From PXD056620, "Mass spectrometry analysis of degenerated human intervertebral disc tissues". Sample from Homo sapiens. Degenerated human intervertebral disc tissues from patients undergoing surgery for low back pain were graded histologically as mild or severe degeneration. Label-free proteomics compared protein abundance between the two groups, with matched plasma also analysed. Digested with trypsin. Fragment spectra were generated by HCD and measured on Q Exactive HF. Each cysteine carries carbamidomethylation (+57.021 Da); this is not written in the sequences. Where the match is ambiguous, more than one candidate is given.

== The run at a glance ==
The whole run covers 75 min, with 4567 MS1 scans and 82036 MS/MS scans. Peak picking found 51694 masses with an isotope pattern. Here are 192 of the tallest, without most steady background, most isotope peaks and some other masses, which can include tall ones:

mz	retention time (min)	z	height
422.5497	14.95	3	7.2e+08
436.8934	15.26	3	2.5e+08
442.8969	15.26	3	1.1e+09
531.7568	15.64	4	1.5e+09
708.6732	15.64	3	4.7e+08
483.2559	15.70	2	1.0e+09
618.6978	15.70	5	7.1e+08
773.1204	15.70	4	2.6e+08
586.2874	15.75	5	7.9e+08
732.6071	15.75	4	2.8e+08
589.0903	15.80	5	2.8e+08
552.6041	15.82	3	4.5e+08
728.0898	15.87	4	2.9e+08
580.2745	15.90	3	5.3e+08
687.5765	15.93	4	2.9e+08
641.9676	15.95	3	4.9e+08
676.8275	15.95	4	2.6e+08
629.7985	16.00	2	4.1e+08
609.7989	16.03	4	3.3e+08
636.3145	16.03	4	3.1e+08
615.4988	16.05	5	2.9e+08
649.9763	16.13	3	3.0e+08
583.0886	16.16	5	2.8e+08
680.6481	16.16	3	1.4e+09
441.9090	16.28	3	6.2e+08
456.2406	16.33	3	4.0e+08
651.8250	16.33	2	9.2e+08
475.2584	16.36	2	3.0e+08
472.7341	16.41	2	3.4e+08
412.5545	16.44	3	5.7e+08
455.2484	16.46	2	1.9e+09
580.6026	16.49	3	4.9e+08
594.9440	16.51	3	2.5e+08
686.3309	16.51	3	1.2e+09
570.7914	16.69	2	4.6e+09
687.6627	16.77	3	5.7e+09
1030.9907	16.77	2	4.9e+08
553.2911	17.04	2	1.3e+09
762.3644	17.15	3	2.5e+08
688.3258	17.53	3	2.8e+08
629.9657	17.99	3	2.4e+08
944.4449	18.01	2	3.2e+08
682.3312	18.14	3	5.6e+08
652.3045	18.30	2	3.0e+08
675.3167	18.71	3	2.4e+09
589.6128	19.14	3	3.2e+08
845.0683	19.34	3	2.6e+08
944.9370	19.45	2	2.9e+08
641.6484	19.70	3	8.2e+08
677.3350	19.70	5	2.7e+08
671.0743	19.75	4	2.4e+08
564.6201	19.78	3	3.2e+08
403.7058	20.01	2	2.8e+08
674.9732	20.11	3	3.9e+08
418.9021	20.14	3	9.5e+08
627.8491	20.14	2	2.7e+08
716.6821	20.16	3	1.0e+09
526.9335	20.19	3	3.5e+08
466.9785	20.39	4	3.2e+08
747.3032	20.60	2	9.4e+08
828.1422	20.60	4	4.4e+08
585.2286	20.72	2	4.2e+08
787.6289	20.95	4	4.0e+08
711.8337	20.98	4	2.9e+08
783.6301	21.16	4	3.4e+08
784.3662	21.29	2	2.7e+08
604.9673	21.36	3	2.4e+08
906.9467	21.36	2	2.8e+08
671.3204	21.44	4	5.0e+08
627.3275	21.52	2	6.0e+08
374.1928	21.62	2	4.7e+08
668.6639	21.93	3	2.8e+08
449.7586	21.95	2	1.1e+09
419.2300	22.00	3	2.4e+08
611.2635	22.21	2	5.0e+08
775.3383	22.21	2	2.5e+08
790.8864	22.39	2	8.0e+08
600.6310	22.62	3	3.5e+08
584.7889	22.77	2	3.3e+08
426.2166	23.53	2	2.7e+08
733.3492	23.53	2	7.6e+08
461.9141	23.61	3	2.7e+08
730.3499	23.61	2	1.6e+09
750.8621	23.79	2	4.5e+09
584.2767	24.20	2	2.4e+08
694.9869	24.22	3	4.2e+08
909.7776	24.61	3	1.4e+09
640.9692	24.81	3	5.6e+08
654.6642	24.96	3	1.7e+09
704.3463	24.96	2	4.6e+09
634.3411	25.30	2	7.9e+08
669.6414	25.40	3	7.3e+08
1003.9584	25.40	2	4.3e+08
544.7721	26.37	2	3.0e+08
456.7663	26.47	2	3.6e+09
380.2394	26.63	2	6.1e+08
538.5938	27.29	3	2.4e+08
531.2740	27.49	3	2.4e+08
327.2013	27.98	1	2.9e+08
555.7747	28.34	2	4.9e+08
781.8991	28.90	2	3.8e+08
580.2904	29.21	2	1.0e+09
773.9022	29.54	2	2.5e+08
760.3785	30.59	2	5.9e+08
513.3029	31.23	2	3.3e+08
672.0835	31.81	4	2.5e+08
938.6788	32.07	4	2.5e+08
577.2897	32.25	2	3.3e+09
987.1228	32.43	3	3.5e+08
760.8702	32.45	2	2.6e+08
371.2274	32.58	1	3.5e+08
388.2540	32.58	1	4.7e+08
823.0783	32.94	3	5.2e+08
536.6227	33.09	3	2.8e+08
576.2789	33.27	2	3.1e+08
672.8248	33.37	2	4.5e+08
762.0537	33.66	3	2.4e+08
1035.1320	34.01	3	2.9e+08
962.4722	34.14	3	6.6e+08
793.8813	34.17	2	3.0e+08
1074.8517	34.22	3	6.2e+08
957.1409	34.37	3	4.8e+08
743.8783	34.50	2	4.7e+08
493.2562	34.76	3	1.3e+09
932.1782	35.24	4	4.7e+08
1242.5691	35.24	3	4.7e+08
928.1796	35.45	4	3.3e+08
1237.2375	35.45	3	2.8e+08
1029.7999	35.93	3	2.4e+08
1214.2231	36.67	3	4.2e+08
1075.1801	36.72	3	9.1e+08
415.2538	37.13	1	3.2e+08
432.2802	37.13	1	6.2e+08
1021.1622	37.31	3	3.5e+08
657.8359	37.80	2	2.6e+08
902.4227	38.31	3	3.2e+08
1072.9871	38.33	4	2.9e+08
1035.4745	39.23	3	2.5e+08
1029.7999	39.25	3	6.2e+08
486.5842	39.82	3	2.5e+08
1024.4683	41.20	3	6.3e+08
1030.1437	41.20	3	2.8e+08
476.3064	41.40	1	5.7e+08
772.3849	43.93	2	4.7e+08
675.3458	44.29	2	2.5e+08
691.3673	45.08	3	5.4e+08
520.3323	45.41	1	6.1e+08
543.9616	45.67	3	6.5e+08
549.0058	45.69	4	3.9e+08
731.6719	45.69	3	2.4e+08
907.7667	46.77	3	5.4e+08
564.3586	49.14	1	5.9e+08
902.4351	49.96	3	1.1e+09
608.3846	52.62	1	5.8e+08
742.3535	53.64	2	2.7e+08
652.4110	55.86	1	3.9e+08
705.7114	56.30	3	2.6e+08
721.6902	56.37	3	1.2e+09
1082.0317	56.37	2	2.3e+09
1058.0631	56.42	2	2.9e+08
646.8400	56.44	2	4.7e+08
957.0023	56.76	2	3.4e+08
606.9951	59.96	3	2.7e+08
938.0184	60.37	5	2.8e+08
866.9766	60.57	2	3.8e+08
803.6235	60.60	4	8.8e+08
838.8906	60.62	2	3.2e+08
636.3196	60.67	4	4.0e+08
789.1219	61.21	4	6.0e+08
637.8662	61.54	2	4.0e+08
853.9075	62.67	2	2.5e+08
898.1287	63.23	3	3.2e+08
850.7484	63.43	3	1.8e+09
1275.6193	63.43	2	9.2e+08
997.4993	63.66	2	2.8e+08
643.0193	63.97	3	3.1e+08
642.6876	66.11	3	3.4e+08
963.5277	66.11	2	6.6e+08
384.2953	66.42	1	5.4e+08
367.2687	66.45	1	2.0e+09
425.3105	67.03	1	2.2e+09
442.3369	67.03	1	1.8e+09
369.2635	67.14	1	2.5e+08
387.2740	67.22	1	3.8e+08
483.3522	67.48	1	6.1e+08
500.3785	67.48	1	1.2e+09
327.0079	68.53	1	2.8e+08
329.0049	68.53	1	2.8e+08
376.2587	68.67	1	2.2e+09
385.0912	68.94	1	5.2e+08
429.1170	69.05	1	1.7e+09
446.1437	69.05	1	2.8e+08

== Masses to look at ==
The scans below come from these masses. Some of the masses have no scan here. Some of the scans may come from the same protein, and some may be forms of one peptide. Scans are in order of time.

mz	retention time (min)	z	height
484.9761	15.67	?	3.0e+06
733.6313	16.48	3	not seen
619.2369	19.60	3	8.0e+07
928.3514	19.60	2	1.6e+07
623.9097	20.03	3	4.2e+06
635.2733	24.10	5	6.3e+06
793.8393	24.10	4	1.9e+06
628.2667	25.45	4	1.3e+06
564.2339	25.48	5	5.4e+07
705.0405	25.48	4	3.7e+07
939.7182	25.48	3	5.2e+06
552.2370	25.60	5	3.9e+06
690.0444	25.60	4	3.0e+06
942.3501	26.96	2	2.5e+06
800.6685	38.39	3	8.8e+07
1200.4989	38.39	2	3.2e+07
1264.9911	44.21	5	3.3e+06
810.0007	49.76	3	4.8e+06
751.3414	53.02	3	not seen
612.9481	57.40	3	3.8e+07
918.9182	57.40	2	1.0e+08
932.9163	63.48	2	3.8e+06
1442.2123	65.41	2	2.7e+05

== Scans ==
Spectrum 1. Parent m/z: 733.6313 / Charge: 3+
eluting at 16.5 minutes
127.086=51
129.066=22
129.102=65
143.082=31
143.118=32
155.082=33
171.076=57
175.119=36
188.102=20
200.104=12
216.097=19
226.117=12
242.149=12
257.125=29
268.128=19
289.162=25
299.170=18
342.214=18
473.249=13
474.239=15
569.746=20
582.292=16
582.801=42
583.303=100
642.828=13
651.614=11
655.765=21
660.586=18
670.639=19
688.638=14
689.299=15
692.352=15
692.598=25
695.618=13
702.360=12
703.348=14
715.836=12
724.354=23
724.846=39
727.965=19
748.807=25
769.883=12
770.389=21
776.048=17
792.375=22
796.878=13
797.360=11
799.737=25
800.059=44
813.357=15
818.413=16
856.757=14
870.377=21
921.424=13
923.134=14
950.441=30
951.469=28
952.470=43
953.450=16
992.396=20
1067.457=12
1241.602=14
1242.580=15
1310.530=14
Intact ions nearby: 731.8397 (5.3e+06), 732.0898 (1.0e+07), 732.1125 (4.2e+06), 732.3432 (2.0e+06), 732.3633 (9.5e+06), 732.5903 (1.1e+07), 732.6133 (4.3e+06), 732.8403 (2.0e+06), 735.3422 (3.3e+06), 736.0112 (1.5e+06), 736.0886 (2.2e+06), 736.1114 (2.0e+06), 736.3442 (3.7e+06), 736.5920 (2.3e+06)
Proposed sequence: NTDEDKWGDACDNCRSQK, good, 90%
From: Cartilage oligomeric matrix protein (COMP, P49747)
Identified fragments: 792.375 y6, 1067.457 y8, 569.746 y9++, 1310.530 y11, 655.765 y11++, 748.807 y12++, 870.377 y14++, 992.396 y16++, 695.618 y17+++, 216.097 b2, 129.102 y1-H2O, 188.102 a2, 727.965 precursor-NH3+++

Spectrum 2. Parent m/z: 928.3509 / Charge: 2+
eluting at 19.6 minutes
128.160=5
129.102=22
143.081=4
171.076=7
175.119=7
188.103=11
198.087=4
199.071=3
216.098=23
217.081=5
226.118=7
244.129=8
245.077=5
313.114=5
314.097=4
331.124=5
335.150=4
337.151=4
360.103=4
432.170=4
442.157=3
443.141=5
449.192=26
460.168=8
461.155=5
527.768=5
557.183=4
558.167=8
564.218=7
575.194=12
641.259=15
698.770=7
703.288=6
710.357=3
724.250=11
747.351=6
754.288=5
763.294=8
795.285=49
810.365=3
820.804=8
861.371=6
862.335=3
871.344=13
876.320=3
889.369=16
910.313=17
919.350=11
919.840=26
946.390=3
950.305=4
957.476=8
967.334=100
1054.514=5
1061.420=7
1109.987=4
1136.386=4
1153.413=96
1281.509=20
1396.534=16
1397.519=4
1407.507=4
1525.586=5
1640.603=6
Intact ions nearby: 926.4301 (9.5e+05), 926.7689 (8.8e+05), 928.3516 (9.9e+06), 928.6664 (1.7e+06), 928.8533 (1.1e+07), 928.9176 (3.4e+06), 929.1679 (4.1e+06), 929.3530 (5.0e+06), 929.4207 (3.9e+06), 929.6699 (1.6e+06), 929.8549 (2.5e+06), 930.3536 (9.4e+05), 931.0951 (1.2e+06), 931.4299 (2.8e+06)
Relative to scan 1, the neutral mass is about 343.18 Da lighter. The peaks in common include that scan's b2. Shifted by that mass, divided by the ion's charge: that scan's y6 to 449.192 (y3 here), y11 to 967.334 (y8 here), y14++ to 698.770 (y11++ here), y16++ to 820.804 (y13++ here).
Proposed sequence: NTDEDKWGDACDNCR, firm, 99%
From: Cartilage oligomeric matrix protein (COMP, P49747)
Identified fragments: 175.119 y1, 335.150 y2, 449.192 y3, 564.218 y4, 724.250 y5, 795.285 y6, 910.313 y7, 967.334 y8, 1153.413 y9, 1281.509 y10, 641.259 y10++, 1396.534 y11, 698.770 y11++, 1525.586 y12, 763.294 y12++, 1640.603 y13, 820.804 y13++, 216.098 b2, 331.124 b3, 460.168 b4, 575.194 b5, 703.288 b6, 889.369 b7, 946.390 b8, 1061.420 b9, 1407.507 b12, 432.170 y3-NH3, 950.305 y8-NH3, 1136.386 y9-NH3, 754.288 y12-H2O++, 198.087 b2-H2O, 199.071 b2-NH3, 313.114 b3-H2O, 314.097 b3-NH3, 442.157 b4-H2O, 443.141 b4-NH3, 557.183 b5-H2O, 558.167 b5-NH3, 188.103 a2, 861.371 a7, 919.350 precursor-H2O++, 919.840 precursor-NH3++, 217.081 internal TD, 244.129 internal DK, 245.077 internal DE, 360.103 internal DED

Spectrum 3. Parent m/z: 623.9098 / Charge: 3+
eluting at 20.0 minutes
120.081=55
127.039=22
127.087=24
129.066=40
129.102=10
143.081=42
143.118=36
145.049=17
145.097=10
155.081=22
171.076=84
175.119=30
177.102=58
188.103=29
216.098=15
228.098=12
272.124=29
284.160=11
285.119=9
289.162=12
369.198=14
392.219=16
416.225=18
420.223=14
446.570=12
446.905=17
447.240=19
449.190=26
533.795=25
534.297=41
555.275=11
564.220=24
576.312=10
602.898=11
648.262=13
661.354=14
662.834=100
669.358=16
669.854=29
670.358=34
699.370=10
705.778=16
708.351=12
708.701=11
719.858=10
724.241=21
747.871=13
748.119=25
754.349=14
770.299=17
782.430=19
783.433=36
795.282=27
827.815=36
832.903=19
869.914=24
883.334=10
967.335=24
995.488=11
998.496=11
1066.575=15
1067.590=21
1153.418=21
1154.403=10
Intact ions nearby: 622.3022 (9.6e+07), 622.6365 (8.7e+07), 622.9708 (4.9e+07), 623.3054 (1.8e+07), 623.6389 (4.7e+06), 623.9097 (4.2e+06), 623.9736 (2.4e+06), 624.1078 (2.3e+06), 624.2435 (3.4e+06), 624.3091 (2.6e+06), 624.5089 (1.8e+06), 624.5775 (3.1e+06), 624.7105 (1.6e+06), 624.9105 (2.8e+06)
Relative to scan 2, this peptide measures about 14.02 Da heavier. Recurring here: scan 2's b2, y1, y3, y4, y5, y6, y8 and y9. Moved by the same mass, divided by the ion's charge: that scan's y10++ to 648.262, y11++ to 705.778, y12++ to 770.299, y13++ to 827.815.
Proposed sequence: NTDEDK[Methyl]WGDACDNCR, good, 90%
From: Cartilage oligomeric matrix protein (COMP, P49747)
Identified fragments: 175.119 y1, 449.190 y3, 564.220 y4, 724.241 y5, 795.282 y6, 967.335 y8, 1153.418 y9, 648.262 y10++, 705.778 y11++, 770.299 y12++, 827.815 y13++, 216.098 b2, 188.103 a2

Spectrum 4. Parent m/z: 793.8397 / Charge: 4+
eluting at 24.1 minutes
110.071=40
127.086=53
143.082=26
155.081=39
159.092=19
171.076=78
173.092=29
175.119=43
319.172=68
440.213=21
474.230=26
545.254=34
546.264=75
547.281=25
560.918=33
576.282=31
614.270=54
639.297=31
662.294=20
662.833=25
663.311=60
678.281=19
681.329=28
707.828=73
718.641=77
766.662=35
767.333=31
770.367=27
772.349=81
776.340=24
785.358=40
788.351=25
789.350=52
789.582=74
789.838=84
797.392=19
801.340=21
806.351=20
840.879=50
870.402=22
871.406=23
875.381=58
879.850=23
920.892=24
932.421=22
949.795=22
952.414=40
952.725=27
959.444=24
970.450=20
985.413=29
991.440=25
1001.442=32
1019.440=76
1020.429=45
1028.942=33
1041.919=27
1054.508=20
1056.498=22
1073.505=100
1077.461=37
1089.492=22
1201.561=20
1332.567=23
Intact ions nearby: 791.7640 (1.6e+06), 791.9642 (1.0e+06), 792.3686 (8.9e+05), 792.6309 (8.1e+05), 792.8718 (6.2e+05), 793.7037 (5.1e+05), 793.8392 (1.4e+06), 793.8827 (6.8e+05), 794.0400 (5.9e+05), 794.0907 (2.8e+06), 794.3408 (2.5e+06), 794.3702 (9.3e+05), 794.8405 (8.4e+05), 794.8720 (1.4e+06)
Proposed sequence: AQRFCPDGSPSECHEHADCVLERDGSR, firm, 99%
From: Cartilage oligomeric matrix protein (COMP, P49747)
Identified fragments: 175.119 y1, 319.172 y3, 546.264 y9++, 639.297 y11++, 707.828 y12++, 772.349 y13++, 840.879 y14++, 560.918 y14+++, 920.892 y15++, 614.270 y15+++, 985.413 y16++, 1028.942 y17++, 1077.461 y18++, 718.641 y18+++, 766.662 y20+++, 663.311 b5, 875.381 b7, 1019.440 b9, 1332.567 b12, 879.850 b15++, 1073.505 y9-H2O, 1020.429 y17-NH3++, 991.440 a9, 789.582 precursor-NH3++++, 110.071 imm. H, 789.838 precursor-NH3++++ isotope

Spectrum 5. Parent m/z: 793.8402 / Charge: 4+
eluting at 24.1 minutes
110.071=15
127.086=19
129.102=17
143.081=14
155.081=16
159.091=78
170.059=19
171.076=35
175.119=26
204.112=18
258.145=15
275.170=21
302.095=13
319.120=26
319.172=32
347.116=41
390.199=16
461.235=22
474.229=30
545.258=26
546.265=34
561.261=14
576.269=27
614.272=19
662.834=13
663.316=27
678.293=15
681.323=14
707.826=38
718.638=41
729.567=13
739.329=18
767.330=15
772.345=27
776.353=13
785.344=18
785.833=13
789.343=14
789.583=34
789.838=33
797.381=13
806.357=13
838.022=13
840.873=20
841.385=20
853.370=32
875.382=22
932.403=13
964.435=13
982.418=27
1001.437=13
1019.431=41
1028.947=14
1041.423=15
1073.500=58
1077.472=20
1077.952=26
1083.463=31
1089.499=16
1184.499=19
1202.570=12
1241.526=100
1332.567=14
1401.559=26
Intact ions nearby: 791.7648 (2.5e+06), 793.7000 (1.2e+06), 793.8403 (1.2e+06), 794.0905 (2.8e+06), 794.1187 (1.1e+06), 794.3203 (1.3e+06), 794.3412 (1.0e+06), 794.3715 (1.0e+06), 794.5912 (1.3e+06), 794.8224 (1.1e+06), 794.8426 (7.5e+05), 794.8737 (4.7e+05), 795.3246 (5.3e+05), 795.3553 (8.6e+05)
The same precursor as scan 4 and at about the same time. Recurring here: scan 4's y9++, y12++, y13++, y14++, y15+++, y17++, y18++ and y18+++.
Proposed sequence: AQRFCPDGSPSECHEHADCVLERDGSR, good, 90%
From: Cartilage oligomeric matrix protein (COMP, P49747)
Identified fragments: 175.119 y1, 319.172 y3, 546.265 y9++, 707.826 y12++, 772.345 y13++, 840.873 y14++, 614.272 y15+++, 1028.947 y17++, 1077.472 y18++, 718.638 y18+++, 663.316 b5, 875.382 b7, 932.403 b8, 1019.431 b9, 1332.567 b12, 1041.423 b18++, 1073.500 y9-H2O, 1001.437 b9-H2O, 789.343 precursor-H2O++++, 789.583 precursor-NH3++++, 561.261 internal RFCP, 110.071 imm. H, 789.838 precursor-NH3++++ isotope

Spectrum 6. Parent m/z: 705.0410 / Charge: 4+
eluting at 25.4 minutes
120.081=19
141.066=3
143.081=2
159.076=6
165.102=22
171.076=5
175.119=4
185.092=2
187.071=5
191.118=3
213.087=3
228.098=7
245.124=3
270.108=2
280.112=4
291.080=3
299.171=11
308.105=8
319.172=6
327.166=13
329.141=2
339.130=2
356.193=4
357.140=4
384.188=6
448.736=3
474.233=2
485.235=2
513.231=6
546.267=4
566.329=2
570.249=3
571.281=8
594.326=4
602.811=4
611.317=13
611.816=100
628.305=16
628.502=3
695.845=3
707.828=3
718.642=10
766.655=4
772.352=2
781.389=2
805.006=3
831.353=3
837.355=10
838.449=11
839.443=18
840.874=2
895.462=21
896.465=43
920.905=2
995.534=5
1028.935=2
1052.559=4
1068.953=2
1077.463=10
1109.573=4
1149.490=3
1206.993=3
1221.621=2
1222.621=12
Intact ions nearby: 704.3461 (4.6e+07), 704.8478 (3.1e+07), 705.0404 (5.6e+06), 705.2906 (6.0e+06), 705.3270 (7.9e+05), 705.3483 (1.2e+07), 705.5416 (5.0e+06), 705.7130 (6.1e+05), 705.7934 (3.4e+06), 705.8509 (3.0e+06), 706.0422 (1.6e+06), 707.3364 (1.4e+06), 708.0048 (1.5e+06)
Against scan 4, the neutral mass is about 355.19 Da lighter. Shared peaks include scan 4's y12++, y13++, y14++, y15++, y17++, y18++, y18+++ and y20+++.
Proposed sequence: FCPDGSPSECHEHADCVLERDGSR, firm, 99%
From: Cartilage oligomeric matrix protein (COMP, P49747)
Identified fragments: 175.119 y1, 319.172 y3, 546.267 y9++, 707.828 y12++, 772.352 y13++, 840.874 y14++, 920.905 y15++, 1028.935 y17++, 1077.463 y18++, 718.642 y18+++, 1149.490 y20++, 766.655 y20+++, 1206.993 y21++, 805.006 y21+++, 837.355 y22+++, 308.105 b2, 245.124 y2-NH3, 1068.953 y18-NH3++, 280.112 a2, 270.108 internal PDG, 357.140 internal PDGS, 120.081 imm. F

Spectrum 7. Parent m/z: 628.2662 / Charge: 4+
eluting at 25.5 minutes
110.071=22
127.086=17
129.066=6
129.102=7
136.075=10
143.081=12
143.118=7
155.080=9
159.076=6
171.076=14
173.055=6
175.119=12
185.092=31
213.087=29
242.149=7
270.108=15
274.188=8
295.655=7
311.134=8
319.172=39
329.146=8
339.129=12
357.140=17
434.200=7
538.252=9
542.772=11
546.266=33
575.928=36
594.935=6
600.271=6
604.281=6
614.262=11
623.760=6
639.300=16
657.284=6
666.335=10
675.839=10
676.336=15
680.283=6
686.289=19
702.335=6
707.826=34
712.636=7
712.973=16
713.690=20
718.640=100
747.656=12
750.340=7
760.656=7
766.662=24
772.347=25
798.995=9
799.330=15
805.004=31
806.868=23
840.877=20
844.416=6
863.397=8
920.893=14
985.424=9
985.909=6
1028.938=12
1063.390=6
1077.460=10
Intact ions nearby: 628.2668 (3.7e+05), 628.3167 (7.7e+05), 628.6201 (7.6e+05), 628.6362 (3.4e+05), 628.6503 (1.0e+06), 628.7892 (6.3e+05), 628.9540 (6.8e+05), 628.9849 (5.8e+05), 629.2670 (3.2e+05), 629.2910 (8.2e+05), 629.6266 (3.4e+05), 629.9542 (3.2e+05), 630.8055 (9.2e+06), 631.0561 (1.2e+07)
Against scan 6, the neutral mass is about 307.10 Da lighter. The two peak together, so the shorter may have broken off the longer in the ion source. The peaks in common include that scan's y13++, y14++, y15++, y17++, y18++, y18+++, y20+++ and y21+++.
Proposed sequence: PDGSPSECHEHADCVLERDGSR, firm, 99%
From: Cartilage oligomeric matrix protein (COMP, P49747)
Identified fragments: 175.119 y1, 319.172 y3, 434.200 y4, 295.655 y5++, 546.266 y9++, 639.300 y11++, 707.826 y12++, 772.347 y13++, 840.877 y14++, 920.893 y15++, 614.262 y15+++, 985.424 y16++, 657.284 y16+++, 1028.938 y17++, 686.289 y17+++, 1077.460 y18++, 718.640 y18+++, 747.656 y19+++, 766.662 y20+++, 805.004 y21+++, 213.087 b2, 270.108 b3, 357.140 b4, 339.129 b4-H2O, 185.092 a2, 329.146 a4, 623.760 precursor-H2O++++, 173.055 internal DG, 110.071 imm. H

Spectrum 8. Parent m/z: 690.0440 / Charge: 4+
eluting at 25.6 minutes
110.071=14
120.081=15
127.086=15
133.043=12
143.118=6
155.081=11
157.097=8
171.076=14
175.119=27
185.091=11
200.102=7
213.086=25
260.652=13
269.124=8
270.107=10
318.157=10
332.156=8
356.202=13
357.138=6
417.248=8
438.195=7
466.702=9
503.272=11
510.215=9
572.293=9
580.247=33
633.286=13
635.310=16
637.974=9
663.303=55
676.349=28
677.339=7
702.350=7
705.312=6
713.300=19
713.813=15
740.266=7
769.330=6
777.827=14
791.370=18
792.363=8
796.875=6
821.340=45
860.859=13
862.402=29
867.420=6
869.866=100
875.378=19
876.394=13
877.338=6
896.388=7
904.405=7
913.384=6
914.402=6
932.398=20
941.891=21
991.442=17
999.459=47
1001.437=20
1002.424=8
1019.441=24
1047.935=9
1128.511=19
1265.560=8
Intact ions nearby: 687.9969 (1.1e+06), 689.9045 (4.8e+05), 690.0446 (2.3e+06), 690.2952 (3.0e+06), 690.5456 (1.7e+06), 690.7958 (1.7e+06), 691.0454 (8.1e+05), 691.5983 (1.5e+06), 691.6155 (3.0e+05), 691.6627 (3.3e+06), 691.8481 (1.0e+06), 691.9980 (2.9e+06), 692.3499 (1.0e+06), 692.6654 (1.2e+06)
Relative to scan 4, the neutral mass is about 415.18 Da lighter. Recurring here: scan 4's b5, b7, b9 and y1. Moved by the same mass, divided by the ion's charge: scan 4's y14++ to 633.286 (y10++ here), y15++ to 713.300 (y11++ here), y16++ to 777.827 (y12++ here), y17++ to 821.340 (y13++ here), y18++ to 869.866 (y14++ here).
Proposed sequence: AQRFCPDGSPSECHEHADCVLER, firm, 99%
From: Cartilage oligomeric matrix protein (COMP, P49747)
Identified fragments: 175.119 y1, 417.248 y3, 676.349 y5, 791.370 y6, 862.402 y7, 999.459 y8, 1128.511 y9, 1265.560 y10, 633.286 y10++, 713.300 y11++, 777.827 y12++, 821.340 y13++, 869.866 y14++, 580.247 y14+++, 913.384 y15++, 941.891 y16++, 1047.935 y18++, 200.102 b2, 356.202 b3, 503.272 b4, 663.303 b5, 332.156 b5++, 875.378 b7, 438.195 b7++, 932.398 b8, 466.702 b8++, 1019.441 b9, 510.215 b9++, 860.859 y14-H2O++, 914.402 b8-H2O, 1001.437 b9-H2O, 1002.424 b9-NH3, 635.310 a5, 904.405 a8, 991.442 a9, 157.097 internal SP-CO, 185.091 internal SP, 213.086 internal PD, 270.107 internal PDG, 357.138 internal PDGS, 740.266 internal PSECHE, 110.071 imm. H, 120.081 imm. F, 133.043 imm. C(cam)

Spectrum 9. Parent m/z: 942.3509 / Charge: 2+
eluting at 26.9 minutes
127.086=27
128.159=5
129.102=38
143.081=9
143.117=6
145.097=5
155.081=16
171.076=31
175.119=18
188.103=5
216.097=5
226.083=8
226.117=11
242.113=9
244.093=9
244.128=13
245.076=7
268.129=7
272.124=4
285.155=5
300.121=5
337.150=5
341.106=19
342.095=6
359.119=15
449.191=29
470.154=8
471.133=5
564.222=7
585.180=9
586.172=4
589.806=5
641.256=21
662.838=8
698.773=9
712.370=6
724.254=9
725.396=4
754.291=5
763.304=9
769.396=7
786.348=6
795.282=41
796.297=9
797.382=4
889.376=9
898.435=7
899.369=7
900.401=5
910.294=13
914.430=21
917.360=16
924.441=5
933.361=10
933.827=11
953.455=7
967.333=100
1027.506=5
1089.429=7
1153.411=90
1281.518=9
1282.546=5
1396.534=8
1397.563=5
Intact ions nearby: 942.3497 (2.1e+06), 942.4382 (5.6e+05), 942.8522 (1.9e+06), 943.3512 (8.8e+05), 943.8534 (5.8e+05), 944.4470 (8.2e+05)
Compared with scan 2, the neutral mass is about 28.00 Da heavier. The peaks in common include that scan's y6, y8, y9, y10, y10++, y11, y11++ and y12++. Moved by the same mass: that scan's b2 to 244.093, b3 to 359.119, b7 to 917.360.
Proposed sequence: [Formyl]-NTDEDKWGDACDNCR, fair, 70%; else NT[Formyl]DEDKWGDACDNCR, speculative, 10%
The doubt is over which residue is modified.
From: Cartilage oligomeric matrix protein (COMP, P49747), if the peptide is right
Identified fragments under the best match: 175.119 y1, 449.191 y3, 564.222 y4, 724.254 y5, 795.282 y6, 967.333 y8, 1153.411 y9, 1281.518 y10, 641.256 y10++, 1396.534 y11, 698.773 y11++, 763.304 y12++, 244.093 b2, 359.119 b3, 917.360 b7, 754.291 y12-H2O++, 226.083 b2-H2O, 341.106 b3-H2O, 342.095 b3-NH3, 470.154 b4-H2O, 471.133 b4-NH3, 585.180 b5-H2O, 216.097 a2, 933.827 precursor-NH3++, 244.128 internal DK, 245.076 internal DE

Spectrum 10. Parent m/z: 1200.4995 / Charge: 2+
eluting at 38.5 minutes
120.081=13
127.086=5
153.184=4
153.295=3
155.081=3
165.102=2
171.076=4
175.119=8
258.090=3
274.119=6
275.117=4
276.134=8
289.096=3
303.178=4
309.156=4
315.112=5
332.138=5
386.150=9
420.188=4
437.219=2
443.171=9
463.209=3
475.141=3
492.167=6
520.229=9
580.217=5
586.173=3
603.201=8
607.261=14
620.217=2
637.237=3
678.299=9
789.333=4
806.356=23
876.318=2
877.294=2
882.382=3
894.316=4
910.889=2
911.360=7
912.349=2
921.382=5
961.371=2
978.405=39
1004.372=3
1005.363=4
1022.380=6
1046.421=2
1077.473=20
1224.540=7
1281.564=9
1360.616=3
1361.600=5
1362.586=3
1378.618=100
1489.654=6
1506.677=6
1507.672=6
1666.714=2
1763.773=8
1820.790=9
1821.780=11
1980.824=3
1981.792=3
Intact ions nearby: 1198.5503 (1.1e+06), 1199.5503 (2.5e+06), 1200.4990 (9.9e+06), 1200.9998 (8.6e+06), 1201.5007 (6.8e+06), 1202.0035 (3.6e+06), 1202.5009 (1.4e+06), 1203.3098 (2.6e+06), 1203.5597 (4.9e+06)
Proposed sequence: GSFQCGPCQPGFVGDQASGCQR, firm, 99%
From: Cartilage oligomeric matrix protein (COMP, P49747)
Identified fragments: 175.119 y1, 303.178 y2, 463.209 y3, 520.229 y4, 607.261 y5, 678.299 y6, 806.356 y7, 921.382 y8, 978.405 y9, 1077.473 y10, 1224.540 y11, 1281.564 y12, 1378.618 y13, 1506.677 y14, 1666.714 y15, 1763.773 y16, 882.382 y16++, 1820.790 y17, 910.889 y17++, 1980.824 y18, 420.188 b4, 580.217 b5, 637.237 b6, 894.316 b8, 1022.380 b9, 789.333 y7-NH3, 961.371 y9-NH3, 1360.616 y13-H2O, 1361.600 y13-NH3, 1489.654 y14-NH3, 1046.421 y19-NH3++, 274.119 b3-H2O, 620.217 b6-NH3, 876.318 b8-H2O, 877.294 b8-NH3, 1004.372 b9-H2O, 1005.363 b9-NH3, 127.086 internal GP-CO, 155.081 internal GP, 258.090 internal PC, 276.134 internal FQ, 289.096 internal QC, 315.112 internal CGP, 386.150 internal PCQ, 443.171 internal QCGP, 475.141 internal CGPC, 120.081 imm. F, 1507.672 y14 isotope, 1821.780 y17 isotope

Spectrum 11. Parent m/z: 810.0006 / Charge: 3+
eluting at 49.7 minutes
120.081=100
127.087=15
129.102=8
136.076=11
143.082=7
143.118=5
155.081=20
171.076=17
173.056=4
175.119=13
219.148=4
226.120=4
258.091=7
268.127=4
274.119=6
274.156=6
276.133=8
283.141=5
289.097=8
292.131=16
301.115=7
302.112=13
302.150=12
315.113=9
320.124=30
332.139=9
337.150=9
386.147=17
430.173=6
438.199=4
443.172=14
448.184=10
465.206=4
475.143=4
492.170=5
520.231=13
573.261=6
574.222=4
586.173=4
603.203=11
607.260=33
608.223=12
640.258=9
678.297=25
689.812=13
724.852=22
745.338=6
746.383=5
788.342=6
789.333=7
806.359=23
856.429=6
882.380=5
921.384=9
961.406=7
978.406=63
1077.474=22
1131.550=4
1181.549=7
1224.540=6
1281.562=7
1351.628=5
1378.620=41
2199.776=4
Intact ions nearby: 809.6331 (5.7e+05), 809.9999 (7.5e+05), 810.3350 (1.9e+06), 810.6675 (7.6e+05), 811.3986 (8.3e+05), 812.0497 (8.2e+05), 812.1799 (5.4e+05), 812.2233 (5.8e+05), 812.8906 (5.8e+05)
Relative to scan 10, this peptide measures about 28.00 Da heavier. Recurring here: that scan's y7, y8, y9, y10, y11, y12, y13 and y16++. Shifted by that mass: scan 10's b4 to 448.184.
Proposed sequence: [Formyl]-GSFQCGPCQPGFVGDQASGCQR, fair, 80%
From: Cartilage oligomeric matrix protein (COMP, P49747), if the peptide is right
Identified fragments: 175.119 y1, 520.231 y4, 607.260 y5, 678.297 y6, 806.359 y7, 921.384 y8, 978.406 y9, 1077.474 y10, 1224.540 y11, 1281.562 y12, 1378.620 y13, 689.812 y13++, 882.380 y16++, 173.056 b2, 320.124 b3, 448.184 b4, 788.342 y7-H2O, 789.333 y7-NH3, 302.112 b3-H2O, 430.173 b4-H2O, 292.131 a3, 127.087 internal GP-CO, 155.081 internal GP, 226.120 internal QP, 258.091 internal PC, 276.133 internal FQ, 283.141 internal QPG, 289.097 internal QC, 301.115 internal GDQ, 302.150 internal PGF, 315.113 internal CGP, 386.147 internal PCQ, 443.172 internal QCGP, 475.143 internal CGPC, 120.081 imm. F

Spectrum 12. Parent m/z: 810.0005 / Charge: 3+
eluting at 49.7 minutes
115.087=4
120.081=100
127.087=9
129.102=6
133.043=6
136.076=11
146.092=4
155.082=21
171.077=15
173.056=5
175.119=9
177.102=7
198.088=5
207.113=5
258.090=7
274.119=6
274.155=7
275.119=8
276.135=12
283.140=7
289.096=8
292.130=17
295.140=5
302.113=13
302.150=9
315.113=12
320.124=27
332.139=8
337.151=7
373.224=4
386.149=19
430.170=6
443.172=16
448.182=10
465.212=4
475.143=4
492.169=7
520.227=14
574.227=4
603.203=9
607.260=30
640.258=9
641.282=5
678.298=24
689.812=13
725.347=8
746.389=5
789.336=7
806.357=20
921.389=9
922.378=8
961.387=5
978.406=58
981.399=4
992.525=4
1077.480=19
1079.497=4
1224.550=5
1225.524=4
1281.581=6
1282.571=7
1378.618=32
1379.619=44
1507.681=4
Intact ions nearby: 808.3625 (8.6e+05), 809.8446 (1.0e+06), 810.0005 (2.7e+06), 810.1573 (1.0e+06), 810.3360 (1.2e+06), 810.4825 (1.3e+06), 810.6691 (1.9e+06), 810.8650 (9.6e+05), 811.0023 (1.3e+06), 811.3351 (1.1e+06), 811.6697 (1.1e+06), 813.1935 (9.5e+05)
Compared with scan 10, this peptide measures about 28.00 Da heavier. Recurring here: scan 10's y5, y6, y7, y8, y9, y10, y11 and y13. Moved by the same mass: scan 10's b4 to 448.182.
Proposed sequence: [Formyl]-GSFQCGPCQPGFVGDQASGCQR, good, 85%
From: Cartilage oligomeric matrix protein (COMP, P49747)
Identified fragments: 175.119 y1, 520.227 y4, 607.260 y5, 678.298 y6, 806.357 y7, 921.389 y8, 978.406 y9, 1077.480 y10, 1224.550 y11, 641.282 y12++, 1378.618 y13, 689.812 y13++, 173.056 b2, 320.124 b3, 448.182 b4, 789.336 y7-NH3, 961.387 y9-NH3, 302.113 b3-H2O, 430.170 b4-H2O, 292.130 a3, 127.087 internal GP-CO, 155.082 internal GP, 258.090 internal PC, 276.135 internal FQ, 283.140 internal QPG, 289.096 internal QC, 302.150 internal PGF, 315.113 internal CGP, 386.149 internal PCQ, 443.172 internal QCGP, 475.143 internal CGPC, 120.081 imm. F, 133.043 imm. C(cam), 1379.619 y13 isotope

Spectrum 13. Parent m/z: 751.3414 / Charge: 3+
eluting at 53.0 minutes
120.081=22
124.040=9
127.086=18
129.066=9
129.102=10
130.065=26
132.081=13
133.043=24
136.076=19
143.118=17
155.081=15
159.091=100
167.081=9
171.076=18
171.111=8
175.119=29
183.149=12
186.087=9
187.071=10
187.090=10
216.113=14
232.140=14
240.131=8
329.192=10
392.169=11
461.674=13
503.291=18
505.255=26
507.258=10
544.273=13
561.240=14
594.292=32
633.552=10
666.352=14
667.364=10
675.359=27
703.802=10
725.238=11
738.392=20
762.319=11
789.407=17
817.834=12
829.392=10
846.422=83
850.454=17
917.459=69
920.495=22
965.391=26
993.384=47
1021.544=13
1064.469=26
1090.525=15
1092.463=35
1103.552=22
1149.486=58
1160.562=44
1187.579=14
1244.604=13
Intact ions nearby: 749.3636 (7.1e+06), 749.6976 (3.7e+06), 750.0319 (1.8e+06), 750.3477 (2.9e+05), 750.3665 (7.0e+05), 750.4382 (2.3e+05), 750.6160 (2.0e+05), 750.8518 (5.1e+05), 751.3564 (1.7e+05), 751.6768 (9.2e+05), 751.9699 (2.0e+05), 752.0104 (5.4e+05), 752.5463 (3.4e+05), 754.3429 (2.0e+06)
Proposed sequence: DGSRSCVCAVGWAGNGILCGR, firm, 99%
From: Cartilage oligomeric matrix protein (COMP, P49747)
Identified fragments: 175.119 y1, 232.140 y2, 392.169 y3, 505.255 y4, 675.359 y6, 789.407 y7, 846.422 y8, 917.459 y9, 1103.552 y10, 1160.562 y11, 762.319 b7, 461.674 b8++, 993.384 b9, 1092.463 b10, 1149.486 b11, 703.802 b13++, 817.834 b16++, 829.392 y8-NH3, 965.391 a9, 129.066 internal AG, 143.118 internal AV-CO, 171.111 internal AV, 133.043 imm. C(cam), 159.091 imm. W

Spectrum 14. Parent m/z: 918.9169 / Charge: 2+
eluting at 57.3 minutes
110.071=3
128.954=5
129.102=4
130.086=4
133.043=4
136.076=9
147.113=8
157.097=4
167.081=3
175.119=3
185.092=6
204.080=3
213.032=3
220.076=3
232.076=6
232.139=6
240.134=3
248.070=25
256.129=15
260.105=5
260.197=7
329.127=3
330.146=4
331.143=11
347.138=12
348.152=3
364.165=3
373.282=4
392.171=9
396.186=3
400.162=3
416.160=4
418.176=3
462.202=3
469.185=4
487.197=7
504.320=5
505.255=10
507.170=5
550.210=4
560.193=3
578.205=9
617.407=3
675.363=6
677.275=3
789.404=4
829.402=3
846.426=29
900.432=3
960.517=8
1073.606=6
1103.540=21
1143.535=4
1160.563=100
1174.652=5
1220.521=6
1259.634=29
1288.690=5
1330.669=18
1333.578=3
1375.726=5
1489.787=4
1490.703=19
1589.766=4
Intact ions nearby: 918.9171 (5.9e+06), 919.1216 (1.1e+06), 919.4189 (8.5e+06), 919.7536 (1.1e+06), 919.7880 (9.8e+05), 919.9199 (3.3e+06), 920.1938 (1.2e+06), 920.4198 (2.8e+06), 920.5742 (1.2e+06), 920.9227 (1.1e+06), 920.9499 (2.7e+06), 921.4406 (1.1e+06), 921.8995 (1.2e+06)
Relative to scan 13, this peptide measures about 415.18 Da lighter. The peaks in common include scan 13's y2, y3, y4, y6, y7, y8, y10 and y11. Moved by the same mass: scan 13's b7 to 347.138 (b3 here), b9 to 578.205 (b5 here), b10 to 677.275 (b6 here).
Proposed sequence: SCVCAVGWAGNGILCGR, firm, 99%
From: Cartilage oligomeric matrix protein (COMP, P49747)
Identified fragments: 175.119 y1, 232.139 y2, 392.171 y3, 505.255 y4, 675.363 y6, 789.404 y7, 846.426 y8, 1103.540 y10, 1160.563 y11, 1259.634 y12, 1330.669 y13, 1490.703 y14, 1589.766 y15, 248.070 b2, 347.138 b3, 507.170 b4, 578.205 b5, 677.275 b6, 829.402 y8-NH3, 900.432 y9-NH3, 1143.535 y11-NH3, 329.127 b3-H2O, 560.193 b5-H2O, 220.076 a2, 550.210 a5, 129.102 internal VG-CO, 157.097 internal VG, 204.080 internal CA-CO, 232.076 internal CA, 260.105 internal CV, 331.143 internal VCA, 133.043 imm. C(cam)

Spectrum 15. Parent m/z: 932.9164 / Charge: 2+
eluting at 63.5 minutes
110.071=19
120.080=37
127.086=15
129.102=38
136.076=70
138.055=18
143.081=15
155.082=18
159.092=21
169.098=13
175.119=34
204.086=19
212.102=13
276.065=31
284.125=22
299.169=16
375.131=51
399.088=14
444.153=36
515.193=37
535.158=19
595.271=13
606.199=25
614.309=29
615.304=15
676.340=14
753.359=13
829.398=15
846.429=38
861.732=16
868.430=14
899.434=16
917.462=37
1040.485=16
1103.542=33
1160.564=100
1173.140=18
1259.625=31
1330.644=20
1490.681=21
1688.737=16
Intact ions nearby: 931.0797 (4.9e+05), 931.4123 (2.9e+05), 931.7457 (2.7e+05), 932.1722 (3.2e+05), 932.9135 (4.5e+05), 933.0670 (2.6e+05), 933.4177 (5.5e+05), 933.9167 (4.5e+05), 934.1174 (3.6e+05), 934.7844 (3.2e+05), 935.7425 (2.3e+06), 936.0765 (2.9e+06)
Compared with scan 14, the neutral mass is about 28.00 Da heavier. The peaks in common include that scan's y1, y8, y10, y11, y12, y13 and y14. Shifted by that mass: scan 14's b2 to 276.065, b3 to 375.131, b4 to 535.158, b5 to 606.199.
Proposed sequence: [Formyl]-SCVCAVGWAGNGILCGR, good, 85%
From: Cartilage oligomeric matrix protein (COMP, P49747)
Identified fragments: 175.119 y1, 846.429 y8, 917.462 y9, 1103.542 y10, 1160.564 y11, 1259.625 y12, 1330.644 y13, 1490.681 y14, 276.065 b2, 375.131 b3, 535.158 b4, 606.199 b5, 829.398 y8-NH3, 159.092 imm. W

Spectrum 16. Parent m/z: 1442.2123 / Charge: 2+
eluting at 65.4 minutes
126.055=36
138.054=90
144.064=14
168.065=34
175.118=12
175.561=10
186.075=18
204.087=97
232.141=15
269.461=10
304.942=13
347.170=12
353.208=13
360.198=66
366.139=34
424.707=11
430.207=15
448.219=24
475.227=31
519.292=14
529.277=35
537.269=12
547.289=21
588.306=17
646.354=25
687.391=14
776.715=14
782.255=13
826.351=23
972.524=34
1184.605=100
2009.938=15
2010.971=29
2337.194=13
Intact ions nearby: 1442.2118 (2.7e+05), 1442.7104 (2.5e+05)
Proposed sequence: AFQTVVLDPEGDAQIDPN[Deamidated]WVVLN[Deamidated]QGR, good, 95%
From: Cartilage oligomeric matrix protein (COMP, P49747)
Identified fragments: 175.118 y1, 232.141 y2, 360.198 y3, 475.227 y4, 588.306 y5, 687.391 y6, 972.524 y8, 1184.605 y10, 2009.938 y18, 347.170 b3, 448.219 b4, 547.289 b5, 646.354 b6, 430.207 b4-H2O, 529.277 b5-H2O, 519.292 a5

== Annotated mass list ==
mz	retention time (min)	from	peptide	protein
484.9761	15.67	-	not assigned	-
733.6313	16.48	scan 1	NTDEDKWGDACDNCRSQK	COMP
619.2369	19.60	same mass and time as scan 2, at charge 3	NTDEDKWGDACDNCR	COMP
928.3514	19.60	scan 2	NTDEDKWGDACDNCR	COMP
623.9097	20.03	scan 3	NTDEDK[Methyl]WGDACDNCR	COMP
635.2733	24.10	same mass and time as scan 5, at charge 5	AQRFCPDGSPSECHEHADCVLERDGSR	COMP
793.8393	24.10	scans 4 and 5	AQRFCPDGSPSECHEHADCVLERDGSR	COMP
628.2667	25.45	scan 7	PDGSPSECHEHADCVLERDGSR	COMP
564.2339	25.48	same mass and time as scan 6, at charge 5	FCPDGSPSECHEHADCVLERDGSR	COMP
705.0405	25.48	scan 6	FCPDGSPSECHEHADCVLERDGSR	COMP
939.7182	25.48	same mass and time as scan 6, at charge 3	FCPDGSPSECHEHADCVLERDGSR	COMP
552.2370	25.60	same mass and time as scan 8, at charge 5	AQRFCPDGSPSECHEHADCVLER	COMP
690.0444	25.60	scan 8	AQRFCPDGSPSECHEHADCVLER	COMP
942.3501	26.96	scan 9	[Formyl]-NTDEDKWGDACDNCR (uncertain)	COMP, if the peptide is right
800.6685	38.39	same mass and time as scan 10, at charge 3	GSFQCGPCQPGFVGDQASGCQR	COMP
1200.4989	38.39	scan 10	GSFQCGPCQPGFVGDQASGCQR	COMP
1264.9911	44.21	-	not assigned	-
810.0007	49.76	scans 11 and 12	[Formyl]-GSFQCGPCQPGFVGDQASGCQR	COMP
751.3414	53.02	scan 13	DGSRSCVCAVGWAGNGILCGR	COMP
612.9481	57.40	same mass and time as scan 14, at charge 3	SCVCAVGWAGNGILCGR	COMP
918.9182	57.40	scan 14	SCVCAVGWAGNGILCGR	COMP
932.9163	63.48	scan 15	[Formyl]-SCVCAVGWAGNGILCGR	COMP
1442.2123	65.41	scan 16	AFQTVVLDPEGDAQIDPN[Deamidated]WVVLN[Deamidated]QGR	COMP

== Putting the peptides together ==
- Scans 1, 2, 3, 4, 5, 6, 7, 8, 10, 12, 13, 14, 15 and 16: 10 peptides of Cartilage oligomeric matrix protein (COMP, P49747). These scans cover residues 202-223, 225-268, 338-355 and 533-558 of its 757 residues. Scans 9 and 11 may belong here too.